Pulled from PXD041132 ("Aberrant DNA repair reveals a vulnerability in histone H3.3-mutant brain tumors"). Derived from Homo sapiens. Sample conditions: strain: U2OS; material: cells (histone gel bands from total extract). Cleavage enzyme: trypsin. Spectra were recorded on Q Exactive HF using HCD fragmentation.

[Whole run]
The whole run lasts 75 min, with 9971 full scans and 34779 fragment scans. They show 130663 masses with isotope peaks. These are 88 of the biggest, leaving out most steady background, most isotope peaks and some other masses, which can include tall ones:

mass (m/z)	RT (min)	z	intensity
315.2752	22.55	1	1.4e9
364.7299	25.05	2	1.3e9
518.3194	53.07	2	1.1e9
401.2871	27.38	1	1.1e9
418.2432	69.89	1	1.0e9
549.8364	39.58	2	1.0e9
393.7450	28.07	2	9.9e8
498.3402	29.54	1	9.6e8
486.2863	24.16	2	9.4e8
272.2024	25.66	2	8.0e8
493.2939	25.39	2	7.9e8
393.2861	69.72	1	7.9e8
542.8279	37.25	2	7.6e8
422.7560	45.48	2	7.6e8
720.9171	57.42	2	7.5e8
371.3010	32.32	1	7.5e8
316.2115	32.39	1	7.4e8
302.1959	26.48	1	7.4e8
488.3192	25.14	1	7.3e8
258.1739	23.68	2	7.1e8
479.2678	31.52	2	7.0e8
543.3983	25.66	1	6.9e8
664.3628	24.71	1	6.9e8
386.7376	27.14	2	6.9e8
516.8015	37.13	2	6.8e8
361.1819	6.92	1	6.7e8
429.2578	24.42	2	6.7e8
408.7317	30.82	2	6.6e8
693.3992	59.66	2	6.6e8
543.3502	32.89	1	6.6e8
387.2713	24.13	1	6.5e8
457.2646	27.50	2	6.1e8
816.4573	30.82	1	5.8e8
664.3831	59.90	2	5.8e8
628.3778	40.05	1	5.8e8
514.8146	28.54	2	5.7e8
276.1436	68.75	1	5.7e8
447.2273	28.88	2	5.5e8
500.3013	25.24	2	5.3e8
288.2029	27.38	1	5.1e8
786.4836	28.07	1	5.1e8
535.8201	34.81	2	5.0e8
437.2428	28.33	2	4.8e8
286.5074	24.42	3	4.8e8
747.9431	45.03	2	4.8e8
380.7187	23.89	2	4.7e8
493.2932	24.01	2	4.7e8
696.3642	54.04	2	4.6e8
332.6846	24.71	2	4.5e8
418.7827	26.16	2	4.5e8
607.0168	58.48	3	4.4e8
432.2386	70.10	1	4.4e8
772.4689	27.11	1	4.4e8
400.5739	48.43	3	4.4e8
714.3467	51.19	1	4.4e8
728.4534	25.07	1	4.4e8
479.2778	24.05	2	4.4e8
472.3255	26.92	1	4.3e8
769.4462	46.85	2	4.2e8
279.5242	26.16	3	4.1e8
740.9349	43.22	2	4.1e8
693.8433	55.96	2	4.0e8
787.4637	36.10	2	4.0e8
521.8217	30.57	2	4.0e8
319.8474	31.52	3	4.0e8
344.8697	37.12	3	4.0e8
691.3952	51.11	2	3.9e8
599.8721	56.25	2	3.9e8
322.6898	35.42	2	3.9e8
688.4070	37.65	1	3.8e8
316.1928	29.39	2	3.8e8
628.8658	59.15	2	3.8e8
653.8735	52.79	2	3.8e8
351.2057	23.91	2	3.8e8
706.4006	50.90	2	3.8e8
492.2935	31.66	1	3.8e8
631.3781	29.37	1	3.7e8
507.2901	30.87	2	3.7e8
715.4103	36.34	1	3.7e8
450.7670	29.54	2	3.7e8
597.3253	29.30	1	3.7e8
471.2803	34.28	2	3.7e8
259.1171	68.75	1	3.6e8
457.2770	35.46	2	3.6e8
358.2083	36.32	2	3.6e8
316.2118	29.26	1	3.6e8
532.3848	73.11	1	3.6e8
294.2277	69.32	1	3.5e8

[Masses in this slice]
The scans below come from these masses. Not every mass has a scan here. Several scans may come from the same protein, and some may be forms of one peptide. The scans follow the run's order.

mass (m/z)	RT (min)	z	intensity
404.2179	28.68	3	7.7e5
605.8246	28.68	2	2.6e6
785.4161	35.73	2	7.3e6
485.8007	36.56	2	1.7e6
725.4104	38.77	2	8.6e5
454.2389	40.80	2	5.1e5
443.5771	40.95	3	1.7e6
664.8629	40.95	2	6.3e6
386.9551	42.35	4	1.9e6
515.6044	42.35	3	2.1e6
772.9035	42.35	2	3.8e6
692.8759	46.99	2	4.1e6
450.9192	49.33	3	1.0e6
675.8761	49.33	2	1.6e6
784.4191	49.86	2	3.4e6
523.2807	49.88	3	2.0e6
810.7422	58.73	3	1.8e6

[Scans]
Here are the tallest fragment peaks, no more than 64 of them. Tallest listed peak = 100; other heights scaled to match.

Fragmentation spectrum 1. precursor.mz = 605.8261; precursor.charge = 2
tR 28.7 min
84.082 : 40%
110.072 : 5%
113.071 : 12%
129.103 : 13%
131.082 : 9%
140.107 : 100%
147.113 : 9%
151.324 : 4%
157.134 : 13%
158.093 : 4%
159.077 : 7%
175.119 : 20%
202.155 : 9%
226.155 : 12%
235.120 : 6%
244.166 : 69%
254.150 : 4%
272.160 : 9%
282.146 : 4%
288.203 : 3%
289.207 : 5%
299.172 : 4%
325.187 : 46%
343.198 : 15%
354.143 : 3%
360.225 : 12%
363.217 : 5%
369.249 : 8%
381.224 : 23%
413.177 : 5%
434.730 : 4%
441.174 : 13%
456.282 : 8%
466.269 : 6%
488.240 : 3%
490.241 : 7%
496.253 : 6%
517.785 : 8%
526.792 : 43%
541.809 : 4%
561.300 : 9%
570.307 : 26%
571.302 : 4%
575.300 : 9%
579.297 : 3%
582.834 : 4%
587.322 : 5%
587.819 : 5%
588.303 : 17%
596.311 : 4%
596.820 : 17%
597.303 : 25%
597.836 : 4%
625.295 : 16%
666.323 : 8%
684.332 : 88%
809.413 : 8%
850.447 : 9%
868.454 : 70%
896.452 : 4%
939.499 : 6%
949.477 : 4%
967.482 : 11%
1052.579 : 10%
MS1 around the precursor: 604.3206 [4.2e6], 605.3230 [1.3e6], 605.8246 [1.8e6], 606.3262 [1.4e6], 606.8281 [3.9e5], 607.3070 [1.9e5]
Peak assignments: 147.113 = y1+ +K, 244.166 = y2+ +P, 381.224 = y3+ +H, 496.253 = y4+ +D, 597.303 = y5+ +T, 684.332 = y6+ +S, 868.454 = y7+ +K[Propionyl], 434.730 = y7++, 1052.579 = y8+ +K[Propionyl], 526.792 = y8++, 570.307 = y9++ +S, 159.077 = b2+ +AS, 343.198 = b3+ +K[Propionyl], 967.482 = b8+, 129.103 = y1-H2O+, 226.155 = y2-H2O+, 363.217 = y3-H2O+, 666.323 = y6-H2O+, 850.447 = y7-H2O+, 517.785 = y8-H2O++, 561.300 = y9-H2O++, 325.187 = b3-H2O+, 949.477 = b8-H2O+, 131.082 = a2+, 596.820 = precursor-H2O++, 235.120 = HP internal, 254.150 = SK[Propionyl]-H2O internal, 272.160 = SK[Propionyl] internal, 354.143 = TDH internal, 369.249 = K[Propionyl]K[Propionyl] internal, 441.174 = STDH internal, 456.282 = SK[Propionyl]K[Propionyl] internal, 84.082 = K-NH3 immonium, 110.072 = H immonium
ID: ASK[Propionyl]K[Propionyl]STDHPK [fairly confident]
Source protein: Histone H1.0 (H1-0, P07305)

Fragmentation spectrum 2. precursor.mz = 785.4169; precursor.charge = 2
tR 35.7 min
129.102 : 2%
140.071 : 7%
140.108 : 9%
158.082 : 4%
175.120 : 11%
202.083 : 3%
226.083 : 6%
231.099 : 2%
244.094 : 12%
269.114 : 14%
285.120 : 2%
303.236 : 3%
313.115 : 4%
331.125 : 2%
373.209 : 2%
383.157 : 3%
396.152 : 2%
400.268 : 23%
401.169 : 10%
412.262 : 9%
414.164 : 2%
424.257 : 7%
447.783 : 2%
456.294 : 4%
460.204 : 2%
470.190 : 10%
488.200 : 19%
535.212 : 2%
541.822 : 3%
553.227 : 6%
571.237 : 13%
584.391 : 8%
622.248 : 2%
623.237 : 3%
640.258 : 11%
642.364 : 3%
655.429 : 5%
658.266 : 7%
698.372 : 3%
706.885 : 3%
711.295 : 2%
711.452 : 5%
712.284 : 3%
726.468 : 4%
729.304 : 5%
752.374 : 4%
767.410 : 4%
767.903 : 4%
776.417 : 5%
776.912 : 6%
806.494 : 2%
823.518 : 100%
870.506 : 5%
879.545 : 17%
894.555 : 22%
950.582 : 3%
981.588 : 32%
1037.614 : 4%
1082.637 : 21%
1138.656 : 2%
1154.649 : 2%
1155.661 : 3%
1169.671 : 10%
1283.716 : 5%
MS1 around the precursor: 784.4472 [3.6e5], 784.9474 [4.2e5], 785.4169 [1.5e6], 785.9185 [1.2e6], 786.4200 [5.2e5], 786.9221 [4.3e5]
Peak assignments: -
ID: none found

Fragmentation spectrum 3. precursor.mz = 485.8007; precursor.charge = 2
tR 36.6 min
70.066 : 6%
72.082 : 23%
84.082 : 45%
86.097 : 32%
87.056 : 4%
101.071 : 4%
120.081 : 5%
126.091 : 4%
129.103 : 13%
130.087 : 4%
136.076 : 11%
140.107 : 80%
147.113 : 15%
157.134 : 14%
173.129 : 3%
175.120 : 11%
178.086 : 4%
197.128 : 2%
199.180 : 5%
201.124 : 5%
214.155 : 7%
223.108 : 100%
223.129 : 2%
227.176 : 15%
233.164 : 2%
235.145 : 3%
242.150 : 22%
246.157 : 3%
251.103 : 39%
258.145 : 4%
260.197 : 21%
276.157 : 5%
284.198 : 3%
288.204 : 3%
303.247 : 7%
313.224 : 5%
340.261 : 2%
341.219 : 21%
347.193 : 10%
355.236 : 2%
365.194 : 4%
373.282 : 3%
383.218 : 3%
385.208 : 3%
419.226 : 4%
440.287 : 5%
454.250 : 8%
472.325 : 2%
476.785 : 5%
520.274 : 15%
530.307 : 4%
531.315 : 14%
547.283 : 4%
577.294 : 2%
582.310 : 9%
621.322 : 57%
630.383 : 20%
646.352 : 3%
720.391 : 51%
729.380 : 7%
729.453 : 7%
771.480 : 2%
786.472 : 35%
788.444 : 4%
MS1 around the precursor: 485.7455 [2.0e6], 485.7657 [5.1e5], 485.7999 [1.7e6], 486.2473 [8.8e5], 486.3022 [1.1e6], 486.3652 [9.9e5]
Peak assignments: 147.113 = y1+ +K, 276.157 = y2+ +E, 347.193 = y3+ +A, 531.315 = y4+ +K[Propionyl], 630.383 = y5+ +V, 729.453 = y6+ +V, 786.472 = y7+ +G, 242.150 = b2+ +K[Propionyl]G, 341.219 = b3+ +V, 440.287 = b4+ +V, 129.103 = y1-H2O+, 130.087 = y1-NH3+, 258.145 = y2-H2O+, 157.134 = a1+, 214.155 = a2+, 313.224 = a3+, 355.236 = VK[Propionyl]A internal, 385.208 = K[Propionyl]AE internal, 72.082 = V immonium, 84.082 = K-NH3 immonium
ID: K[Propionyl]GVVK[Propionyl]AEK [fairly confident]
Source protein: High mobility group protein B1 (HMGB1, P09429) (or a close relative)

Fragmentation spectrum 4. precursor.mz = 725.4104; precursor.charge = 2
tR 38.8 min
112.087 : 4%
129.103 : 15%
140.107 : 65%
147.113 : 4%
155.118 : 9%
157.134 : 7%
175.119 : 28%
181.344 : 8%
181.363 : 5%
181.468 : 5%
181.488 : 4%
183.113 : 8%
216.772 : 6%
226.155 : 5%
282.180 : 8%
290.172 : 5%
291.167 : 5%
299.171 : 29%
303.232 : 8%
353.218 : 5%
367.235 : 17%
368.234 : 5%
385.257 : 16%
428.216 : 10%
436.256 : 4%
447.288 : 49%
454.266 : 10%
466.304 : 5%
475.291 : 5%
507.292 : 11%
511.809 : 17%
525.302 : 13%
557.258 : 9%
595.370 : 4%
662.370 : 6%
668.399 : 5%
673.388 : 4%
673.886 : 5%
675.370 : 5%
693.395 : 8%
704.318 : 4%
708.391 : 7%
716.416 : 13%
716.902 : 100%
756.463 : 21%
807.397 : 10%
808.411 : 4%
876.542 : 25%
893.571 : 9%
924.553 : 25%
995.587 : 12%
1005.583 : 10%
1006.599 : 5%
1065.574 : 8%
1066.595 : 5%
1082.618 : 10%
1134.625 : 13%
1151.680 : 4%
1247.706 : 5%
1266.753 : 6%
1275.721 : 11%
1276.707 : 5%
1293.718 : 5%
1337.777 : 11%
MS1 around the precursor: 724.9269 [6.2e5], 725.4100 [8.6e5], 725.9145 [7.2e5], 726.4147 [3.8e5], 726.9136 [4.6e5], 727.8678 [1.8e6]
Peak assignments: 175.119 = y1+ +R, 385.257 = y3+ +PL, 893.571 = y7+, 447.288 = y7++, 511.809 = y8++ +E, 668.399 = y10++ +K[Propionyl]E, 299.171 = b2+ +NK[Propionyl], 428.216 = b3+ +E, 557.258 = b4+ +E, 1065.574 = b8+, 1275.721 = b10+ +PL, 368.234 = y3-NH3+, 595.370 = y5-NH3+, 876.542 = y7-NH3+, 1005.583 = y8-NH3+, 1134.625 = y9-NH3+, 716.416 = precursor-H2O++, 716.902 = precursor-NH3++, 282.180 = PK[Propionyl] internal, 353.218 = PK[Propionyl]A internal, 112.087 = R-NH3 immonium
ID: NK[Propionyl]EEPK[Propionyl]ARPLR [fairly confident]
Source protein: Splicing factor C9orf78 (C9orf78, Q9NZ63)

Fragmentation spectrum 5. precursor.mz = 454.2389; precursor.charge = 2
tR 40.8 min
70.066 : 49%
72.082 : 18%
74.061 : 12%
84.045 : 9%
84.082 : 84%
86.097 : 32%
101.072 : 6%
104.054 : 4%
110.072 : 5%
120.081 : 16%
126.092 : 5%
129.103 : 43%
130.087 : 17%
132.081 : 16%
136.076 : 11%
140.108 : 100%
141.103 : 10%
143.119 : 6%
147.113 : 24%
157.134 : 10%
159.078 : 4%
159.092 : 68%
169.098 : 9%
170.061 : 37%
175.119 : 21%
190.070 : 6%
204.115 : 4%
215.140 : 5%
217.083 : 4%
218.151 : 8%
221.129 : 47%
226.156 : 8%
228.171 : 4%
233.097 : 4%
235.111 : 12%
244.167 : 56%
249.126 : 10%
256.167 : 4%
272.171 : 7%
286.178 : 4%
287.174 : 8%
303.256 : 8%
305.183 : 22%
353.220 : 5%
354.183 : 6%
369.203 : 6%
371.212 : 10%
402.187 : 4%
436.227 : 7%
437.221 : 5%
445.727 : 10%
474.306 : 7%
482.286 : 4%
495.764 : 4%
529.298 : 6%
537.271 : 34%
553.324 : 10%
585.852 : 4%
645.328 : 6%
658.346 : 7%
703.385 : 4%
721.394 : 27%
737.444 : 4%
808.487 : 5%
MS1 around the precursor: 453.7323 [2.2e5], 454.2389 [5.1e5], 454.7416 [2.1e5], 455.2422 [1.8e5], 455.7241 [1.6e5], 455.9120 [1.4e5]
Peak assignments: 147.113 = y1+ +K, 218.151 = y2+ +A, 305.183 = y3+ +S, 436.227 = y4+ +M, 537.271 = y5+ +T, 721.394 = y6+ +K[Propionyl], 371.212 = b2+ +WK[Propionyl], 129.103 = y1-H2O+, 130.087 = y1-NH3+, 287.174 = y3-H2O+, 703.385 = y6-H2O+, 354.183 = b2-NH3+, 445.727 = precursor-NH3++, 74.061 = T immonium, 84.082 = K-NH3 immonium, 104.054 = M immonium, 159.092 = W immonium
ID: WK[Propionyl]TMSAK [fairly confident]
Source protein: High mobility group protein B1 (HMGB1, P09429) (or a close relative)

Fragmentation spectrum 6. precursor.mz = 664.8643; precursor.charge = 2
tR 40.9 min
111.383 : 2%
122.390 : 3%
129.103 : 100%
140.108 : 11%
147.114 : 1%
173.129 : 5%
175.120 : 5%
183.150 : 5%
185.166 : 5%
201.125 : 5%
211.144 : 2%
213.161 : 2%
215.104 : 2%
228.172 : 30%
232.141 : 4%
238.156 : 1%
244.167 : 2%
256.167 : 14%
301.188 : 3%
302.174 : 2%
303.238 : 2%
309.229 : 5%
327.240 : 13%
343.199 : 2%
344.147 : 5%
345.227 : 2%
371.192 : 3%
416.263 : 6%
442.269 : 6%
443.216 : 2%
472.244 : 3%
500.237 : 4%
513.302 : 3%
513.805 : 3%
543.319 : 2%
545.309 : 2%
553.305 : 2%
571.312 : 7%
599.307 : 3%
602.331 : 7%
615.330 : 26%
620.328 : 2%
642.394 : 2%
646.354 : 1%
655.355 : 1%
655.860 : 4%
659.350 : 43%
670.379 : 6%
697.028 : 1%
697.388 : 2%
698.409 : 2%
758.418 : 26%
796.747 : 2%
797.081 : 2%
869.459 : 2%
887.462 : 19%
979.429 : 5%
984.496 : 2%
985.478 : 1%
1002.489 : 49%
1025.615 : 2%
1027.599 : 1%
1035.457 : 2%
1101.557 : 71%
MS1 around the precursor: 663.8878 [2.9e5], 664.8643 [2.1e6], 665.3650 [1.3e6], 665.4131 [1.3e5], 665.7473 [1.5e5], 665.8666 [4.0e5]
Peak assignments: 175.120 = y1+ +R, 232.141 = y2+ +G, 345.227 = y3+ +L, 416.263 = y4+ +A, 545.309 = y5+ +E, 602.331 = y6+ +G, 659.350 = y7+ +G, 758.418 = y8+ +V, 887.462 = y9+ +E, 1002.489 = y10+ +D, 1101.557 = y11+ +V, 615.330 = y12++ +K, 228.172 = b2+ +VK, 327.240 = b3+ +V, 442.269 = b4+ +D, 571.312 = b5+ +E, 670.379 = b6+ +V, 984.496 = b10+, 869.459 = y9-H2O+, 211.144 = b2-NH3+, 309.229 = b3-H2O+, 553.305 = b5-H2O+, 543.319 = a5+, 655.860 = precursor-H2O++, 215.104 = VD internal, 343.199 = KVD internal, 344.147 = VDE internal, 371.192 = GEAL internal, 443.216 = VDEV internal, 472.244 = KVDE internal
ID: VKVDEVGGEALGR [confident]
Source protein: Hemoglobin fetal subunit beta (P02081, Bos taurus) (or a close relative), a common contaminant

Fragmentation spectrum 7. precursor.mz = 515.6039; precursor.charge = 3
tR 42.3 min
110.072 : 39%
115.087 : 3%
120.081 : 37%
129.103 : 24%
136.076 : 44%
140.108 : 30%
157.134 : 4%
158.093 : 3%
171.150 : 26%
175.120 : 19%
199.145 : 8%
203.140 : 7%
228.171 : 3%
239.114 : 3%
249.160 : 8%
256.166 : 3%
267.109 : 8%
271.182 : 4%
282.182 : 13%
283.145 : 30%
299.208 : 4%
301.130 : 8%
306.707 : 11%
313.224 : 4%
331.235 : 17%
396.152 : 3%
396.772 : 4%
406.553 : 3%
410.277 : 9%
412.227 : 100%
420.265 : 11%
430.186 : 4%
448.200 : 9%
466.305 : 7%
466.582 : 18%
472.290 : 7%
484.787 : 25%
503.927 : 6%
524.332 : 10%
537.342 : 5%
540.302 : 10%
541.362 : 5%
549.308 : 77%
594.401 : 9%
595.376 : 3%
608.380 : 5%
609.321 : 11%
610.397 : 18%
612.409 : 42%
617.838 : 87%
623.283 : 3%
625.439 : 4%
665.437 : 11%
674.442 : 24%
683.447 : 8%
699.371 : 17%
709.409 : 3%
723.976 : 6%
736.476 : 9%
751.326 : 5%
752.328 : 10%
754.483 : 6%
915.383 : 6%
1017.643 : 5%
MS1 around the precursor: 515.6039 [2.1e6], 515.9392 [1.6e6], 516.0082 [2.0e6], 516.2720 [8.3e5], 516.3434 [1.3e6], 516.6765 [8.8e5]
Peak assignments: 175.120 = y1+ +R, 541.362 = y4+ +PIR, 271.182 = y4++, 420.265 = y7++ +LNA, 484.787 = y8++ +E, 549.308 = y9++ +E, 617.838 = y10++ +H, 412.227 = y10+++, 699.371 = y11++ +Y, 466.582 = y11+++, 448.200 = b3+ +FYH, 158.093 = y1-NH3+, 524.332 = y4-NH3+, 595.376 = y5-NH3+, 709.409 = y6-NH3+, 540.302 = y9-H2O++, 609.321 = y10-NH3++, 430.186 = b3-H2O+, 283.145 = a2+, 239.114 = HE-CO internal, 267.109 = HE internal, 282.182 = API internal, 301.130 = YH internal, 396.152 = HEE internal, 110.072 = H immonium, 120.081 = F immonium, 136.076 = Y immonium
ID: FYHEELNAPIRR [confident]
Source protein: Splicing factor C9orf78 (C9orf78, Q9NZ63)

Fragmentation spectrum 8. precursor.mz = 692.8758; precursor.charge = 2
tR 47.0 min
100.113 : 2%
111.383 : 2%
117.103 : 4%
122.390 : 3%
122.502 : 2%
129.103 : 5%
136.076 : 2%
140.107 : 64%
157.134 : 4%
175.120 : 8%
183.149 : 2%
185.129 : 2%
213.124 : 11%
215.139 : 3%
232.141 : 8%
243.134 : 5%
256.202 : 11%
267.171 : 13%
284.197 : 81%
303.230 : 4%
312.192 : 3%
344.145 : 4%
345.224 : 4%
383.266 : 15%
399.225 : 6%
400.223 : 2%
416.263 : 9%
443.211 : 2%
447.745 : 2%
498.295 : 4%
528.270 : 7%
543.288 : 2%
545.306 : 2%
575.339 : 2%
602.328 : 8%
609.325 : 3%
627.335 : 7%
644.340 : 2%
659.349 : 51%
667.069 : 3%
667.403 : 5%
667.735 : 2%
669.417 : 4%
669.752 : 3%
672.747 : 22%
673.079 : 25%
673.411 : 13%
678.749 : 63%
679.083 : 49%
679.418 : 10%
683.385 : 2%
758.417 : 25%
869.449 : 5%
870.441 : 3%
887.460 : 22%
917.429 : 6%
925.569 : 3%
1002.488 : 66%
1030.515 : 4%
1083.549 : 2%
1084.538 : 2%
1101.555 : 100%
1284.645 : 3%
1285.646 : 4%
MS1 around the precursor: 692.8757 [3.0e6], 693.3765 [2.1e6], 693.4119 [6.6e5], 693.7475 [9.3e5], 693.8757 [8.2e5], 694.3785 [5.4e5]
Relative to scan 6, the neutral mass is about 56.02 Da heavier. Recurring here: scan 6's y4+, y5+, y6+, y7+, y8+, y9+, y10+ and y11+. Moved by the same mass: that scan's b2+ to 284.197, b3+ to 383.266, b4+ to 498.295, b5+ to 627.335.
Peak assignments: 175.120 = y1+ +R, 232.141 = y2+ +G, 345.224 = y3+ +L, 416.263 = y4+ +A, 545.306 = y5+ +E, 602.328 = y6+ +G, 659.349 = y7+ +G, 758.417 = y8+ +V, 887.460 = y9+ +E, 1002.488 = y10+ +D, 1101.555 = y11+ +V, 284.197 = b2+ +VK[Propionyl], 383.266 = b3+ +V, 498.295 = b4+ +D, 627.335 = b5+ +E, 869.449 = y9-H2O+, 870.441 = y9-NH3+, 1083.549 = y11-H2O+, 1084.538 = y11-NH3+, 267.171 = b2-NH3+, 609.325 = b5-H2O+, 256.202 = a2+, 157.134 = AL-CO internal, 185.129 = AL internal, 344.145 = VDE internal, 399.225 = K[Propionyl]VD internal, 443.211 = VDEV internal, 528.270 = K[Propionyl]VDE internal
ID: VK[Propionyl]VDEVGGEALGR [fairly confident]
Source protein: Hemoglobin fetal subunit beta (P02081, Bos taurus) (or a close relative), a common contaminant

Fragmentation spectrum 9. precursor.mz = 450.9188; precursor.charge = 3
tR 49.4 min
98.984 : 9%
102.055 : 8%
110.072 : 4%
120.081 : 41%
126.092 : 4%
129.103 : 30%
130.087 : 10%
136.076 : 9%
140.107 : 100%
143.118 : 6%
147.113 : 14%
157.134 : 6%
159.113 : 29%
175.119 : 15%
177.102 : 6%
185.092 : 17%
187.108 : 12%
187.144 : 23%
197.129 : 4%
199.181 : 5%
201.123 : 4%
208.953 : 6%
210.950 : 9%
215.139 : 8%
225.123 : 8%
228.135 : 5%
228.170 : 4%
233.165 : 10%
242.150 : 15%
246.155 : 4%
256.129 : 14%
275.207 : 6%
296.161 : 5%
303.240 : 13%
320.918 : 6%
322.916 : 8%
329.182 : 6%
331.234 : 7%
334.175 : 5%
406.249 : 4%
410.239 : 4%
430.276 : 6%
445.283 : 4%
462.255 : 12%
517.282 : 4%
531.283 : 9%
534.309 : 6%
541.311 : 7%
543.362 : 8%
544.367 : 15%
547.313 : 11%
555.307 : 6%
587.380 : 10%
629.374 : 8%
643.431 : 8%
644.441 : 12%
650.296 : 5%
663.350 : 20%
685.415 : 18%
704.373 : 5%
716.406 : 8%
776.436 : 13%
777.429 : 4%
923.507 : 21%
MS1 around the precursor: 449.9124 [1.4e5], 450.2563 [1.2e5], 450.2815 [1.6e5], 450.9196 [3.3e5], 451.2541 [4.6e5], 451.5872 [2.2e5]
Peak assignments: 147.113 = y1+ +K, 275.207 = y2+ +K, 406.249 = y3+ +M, 534.309 = y4+ +Q, 663.350 = y5+ +E, 776.436 = y6+ +L, 923.507 = y7+ +F, 462.255 = y7++, 555.307 = y9++ +SV, 242.150 = b2+ +GK[Propionyl], 329.182 = b3+ +S, 129.103 = y1-H2O+, 130.087 = y1-NH3+, 517.282 = y4-NH3+, 225.123 = b2-NH3+, 410.239 = b4-H2O+, 334.175 = SVF internal, 102.055 = E immonium, 120.081 = F immonium
ID: GK[Propionyl]SVFLEQMKK [fairly confident]
Source protein: eIF5-mimic protein 2 (BZW1, Q7L1Q6)

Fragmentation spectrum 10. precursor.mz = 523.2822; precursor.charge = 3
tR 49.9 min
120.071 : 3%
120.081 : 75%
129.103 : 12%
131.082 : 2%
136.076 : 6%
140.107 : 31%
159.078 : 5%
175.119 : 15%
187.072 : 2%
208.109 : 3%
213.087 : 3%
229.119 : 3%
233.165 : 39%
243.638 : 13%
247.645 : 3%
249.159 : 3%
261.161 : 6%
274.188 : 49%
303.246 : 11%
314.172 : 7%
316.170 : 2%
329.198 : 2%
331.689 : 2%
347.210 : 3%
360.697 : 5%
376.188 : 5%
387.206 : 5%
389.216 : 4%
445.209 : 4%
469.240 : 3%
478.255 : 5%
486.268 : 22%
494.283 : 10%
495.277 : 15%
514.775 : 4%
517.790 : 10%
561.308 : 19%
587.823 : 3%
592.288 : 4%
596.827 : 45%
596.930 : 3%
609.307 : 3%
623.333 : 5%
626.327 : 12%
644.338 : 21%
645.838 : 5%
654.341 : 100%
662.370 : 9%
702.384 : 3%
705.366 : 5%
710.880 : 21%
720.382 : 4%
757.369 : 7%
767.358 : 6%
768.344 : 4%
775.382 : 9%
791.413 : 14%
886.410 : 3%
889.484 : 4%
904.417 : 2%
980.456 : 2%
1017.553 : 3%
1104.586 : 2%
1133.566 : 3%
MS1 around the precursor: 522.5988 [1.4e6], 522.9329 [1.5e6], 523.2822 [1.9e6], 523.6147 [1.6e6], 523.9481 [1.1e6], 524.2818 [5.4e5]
Peak assignments: 175.119 = y1+ +R, 494.283 = y3+ +YR, 247.645 = y3++, 609.307 = y4+ +D, 517.790 = y8++, 561.308 = y9++ +S, 596.827 = y10++ +A, 654.341 = y11++ +D, 710.880 = y12++ +L, 261.161 = b2+ +FL, 376.188 = b3+ +D, 592.288 = y4-NH3+, 705.366 = y5-NH3+, 889.484 = y6-NH3+, 1017.553 = y8-NH3+, 1104.586 = y9-NH3+, 587.823 = y10-H2O++, 233.165 = a2+, 131.082 = AS-CO internal, 159.078 = AS internal, 187.072 = DA internal, 229.119 = LD internal, 120.081 = F immonium, 136.076 = Y immonium
ID: FLDASGAK[Propionyl]LDYRR [fairly confident]
Source protein: eIF5-mimic protein 2 (BZW1, Q7L1Q6)

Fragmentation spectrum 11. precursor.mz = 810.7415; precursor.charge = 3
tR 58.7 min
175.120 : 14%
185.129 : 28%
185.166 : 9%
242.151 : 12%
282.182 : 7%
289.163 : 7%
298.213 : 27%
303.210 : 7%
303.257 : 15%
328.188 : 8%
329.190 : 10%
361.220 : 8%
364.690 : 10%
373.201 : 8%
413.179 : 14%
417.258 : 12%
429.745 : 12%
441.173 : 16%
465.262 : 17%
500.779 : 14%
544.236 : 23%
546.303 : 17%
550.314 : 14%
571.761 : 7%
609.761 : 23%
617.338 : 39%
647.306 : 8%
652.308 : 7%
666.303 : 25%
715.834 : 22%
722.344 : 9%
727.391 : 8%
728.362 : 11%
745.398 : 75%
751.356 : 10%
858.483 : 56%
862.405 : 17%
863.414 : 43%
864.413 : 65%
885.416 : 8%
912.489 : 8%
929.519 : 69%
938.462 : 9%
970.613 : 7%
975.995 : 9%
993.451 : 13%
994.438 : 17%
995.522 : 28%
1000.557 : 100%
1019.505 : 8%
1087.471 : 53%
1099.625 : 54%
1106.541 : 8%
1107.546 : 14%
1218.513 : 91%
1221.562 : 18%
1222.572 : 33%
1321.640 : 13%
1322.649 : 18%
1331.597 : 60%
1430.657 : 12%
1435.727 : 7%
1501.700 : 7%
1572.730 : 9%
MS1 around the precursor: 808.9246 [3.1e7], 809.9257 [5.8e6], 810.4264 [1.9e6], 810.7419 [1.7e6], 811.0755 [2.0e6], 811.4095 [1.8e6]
Peak assignments: 175.120 = y1+ +R, 289.163 = y2+ +N, 417.258 = y3+ +K, 546.303 = y4+ +E, 617.338 = y5+ +A, 745.398 = y6+ +Q, 373.201 = y6++, 858.483 = y7+ +I, 429.745 = y7++, 929.519 = y8+ +A, 465.262 = y8++, 1000.557 = y9+ +A, 500.779 = y9++, 1099.625 = y10+ +V, 550.314 = y10++, 995.522 = y17++, 441.173 = b4+, 722.344 = b6+ +PK[Propionyl], 885.416 = b7+ +Y, 1087.471 = b9+ +SD, 544.236 = b9++, 1218.513 = b10+ +M, 609.761 = b10++, 1331.597 = b11+ +I, 666.303 = b11++, 1430.657 = b12+ +V, 715.834 = b12++, 1501.700 = b13+ +A, 751.356 = b13++, 1572.730 = b14+ +A, 727.391 = y6-H2O+, 728.362 = y6-NH3+, 364.690 = y6-NH3++, 912.489 = y8-NH3+, 413.179 = a4+, 185.129 = AI internal, 242.151 = IQ internal, 282.182 = PK[Propionyl] internal, 647.306 = PK[Propionyl]YSD internal
ID: STDHPK[Propionyl]YSDMIVAAIQAEKNR [leaning]
Source protein: Histone H1.0 (H1-0, P07305), if the peptide is right

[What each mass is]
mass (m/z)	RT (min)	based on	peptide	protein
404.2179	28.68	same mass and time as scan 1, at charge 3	ASK[Propionyl]K[Propionyl]STDHPK	H1-0
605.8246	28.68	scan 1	ASK[Propionyl]K[Propionyl]STDHPK	H1-0
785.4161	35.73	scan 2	unassigned	-
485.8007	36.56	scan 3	K[Propionyl]GVVK[Propionyl]AEK	HMGB1 (or a close relative)
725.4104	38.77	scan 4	NK[Propionyl]EEPK[Propionyl]ARPLR	C9orf78
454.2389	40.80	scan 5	WK[Propionyl]TMSAK	HMGB1 (or a close relative)
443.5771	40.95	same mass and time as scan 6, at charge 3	VKVDEVGGEALGR	Hemoglobin fetal subunit beta (P02081) of Bos taurus (or a close relative), a contaminant
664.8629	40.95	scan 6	VKVDEVGGEALGR	Hemoglobin fetal subunit beta (P02081) of Bos taurus (or a close relative), a contaminant
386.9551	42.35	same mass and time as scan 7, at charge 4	FYHEELNAPIRR	C9orf78
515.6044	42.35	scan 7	FYHEELNAPIRR	C9orf78
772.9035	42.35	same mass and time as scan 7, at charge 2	FYHEELNAPIRR	C9orf78
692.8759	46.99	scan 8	VK[Propionyl]VDEVGGEALGR	Hemoglobin fetal subunit beta (P02081) of Bos taurus (or a close relative), a contaminant
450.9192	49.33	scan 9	GK[Propionyl]SVFLEQMKK	BZW1
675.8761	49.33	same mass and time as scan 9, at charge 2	GK[Propionyl]SVFLEQMKK	BZW1
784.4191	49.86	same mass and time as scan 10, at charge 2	FLDASGAK[Propionyl]LDYRR	BZW1
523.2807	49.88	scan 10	FLDASGAK[Propionyl]LDYRR	BZW1
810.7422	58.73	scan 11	STDHPK[Propionyl]YSDMIVAAIQAEKNR (uncertain)	H1-0, if the peptide is right

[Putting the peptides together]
- Scans 3 and 5: 2 peptides of High mobility group protein B1 (HMGB1, P09429). These scans cover residues 49-55 and 173-180 of its 215 residues. Each could also come from a close relative.
- Scans 4 and 7: 2 peptides of Splicing factor C9orf78 (C9orf78, Q9NZ63). These scans cover residues 227-249 of its 289 residues.
- Scans 9 and 10: 2 peptides of eIF5-mimic protein 2 (BZW1, Q7L1Q6). These scans cover residues 53-65 and 389-399 of its 419 residues.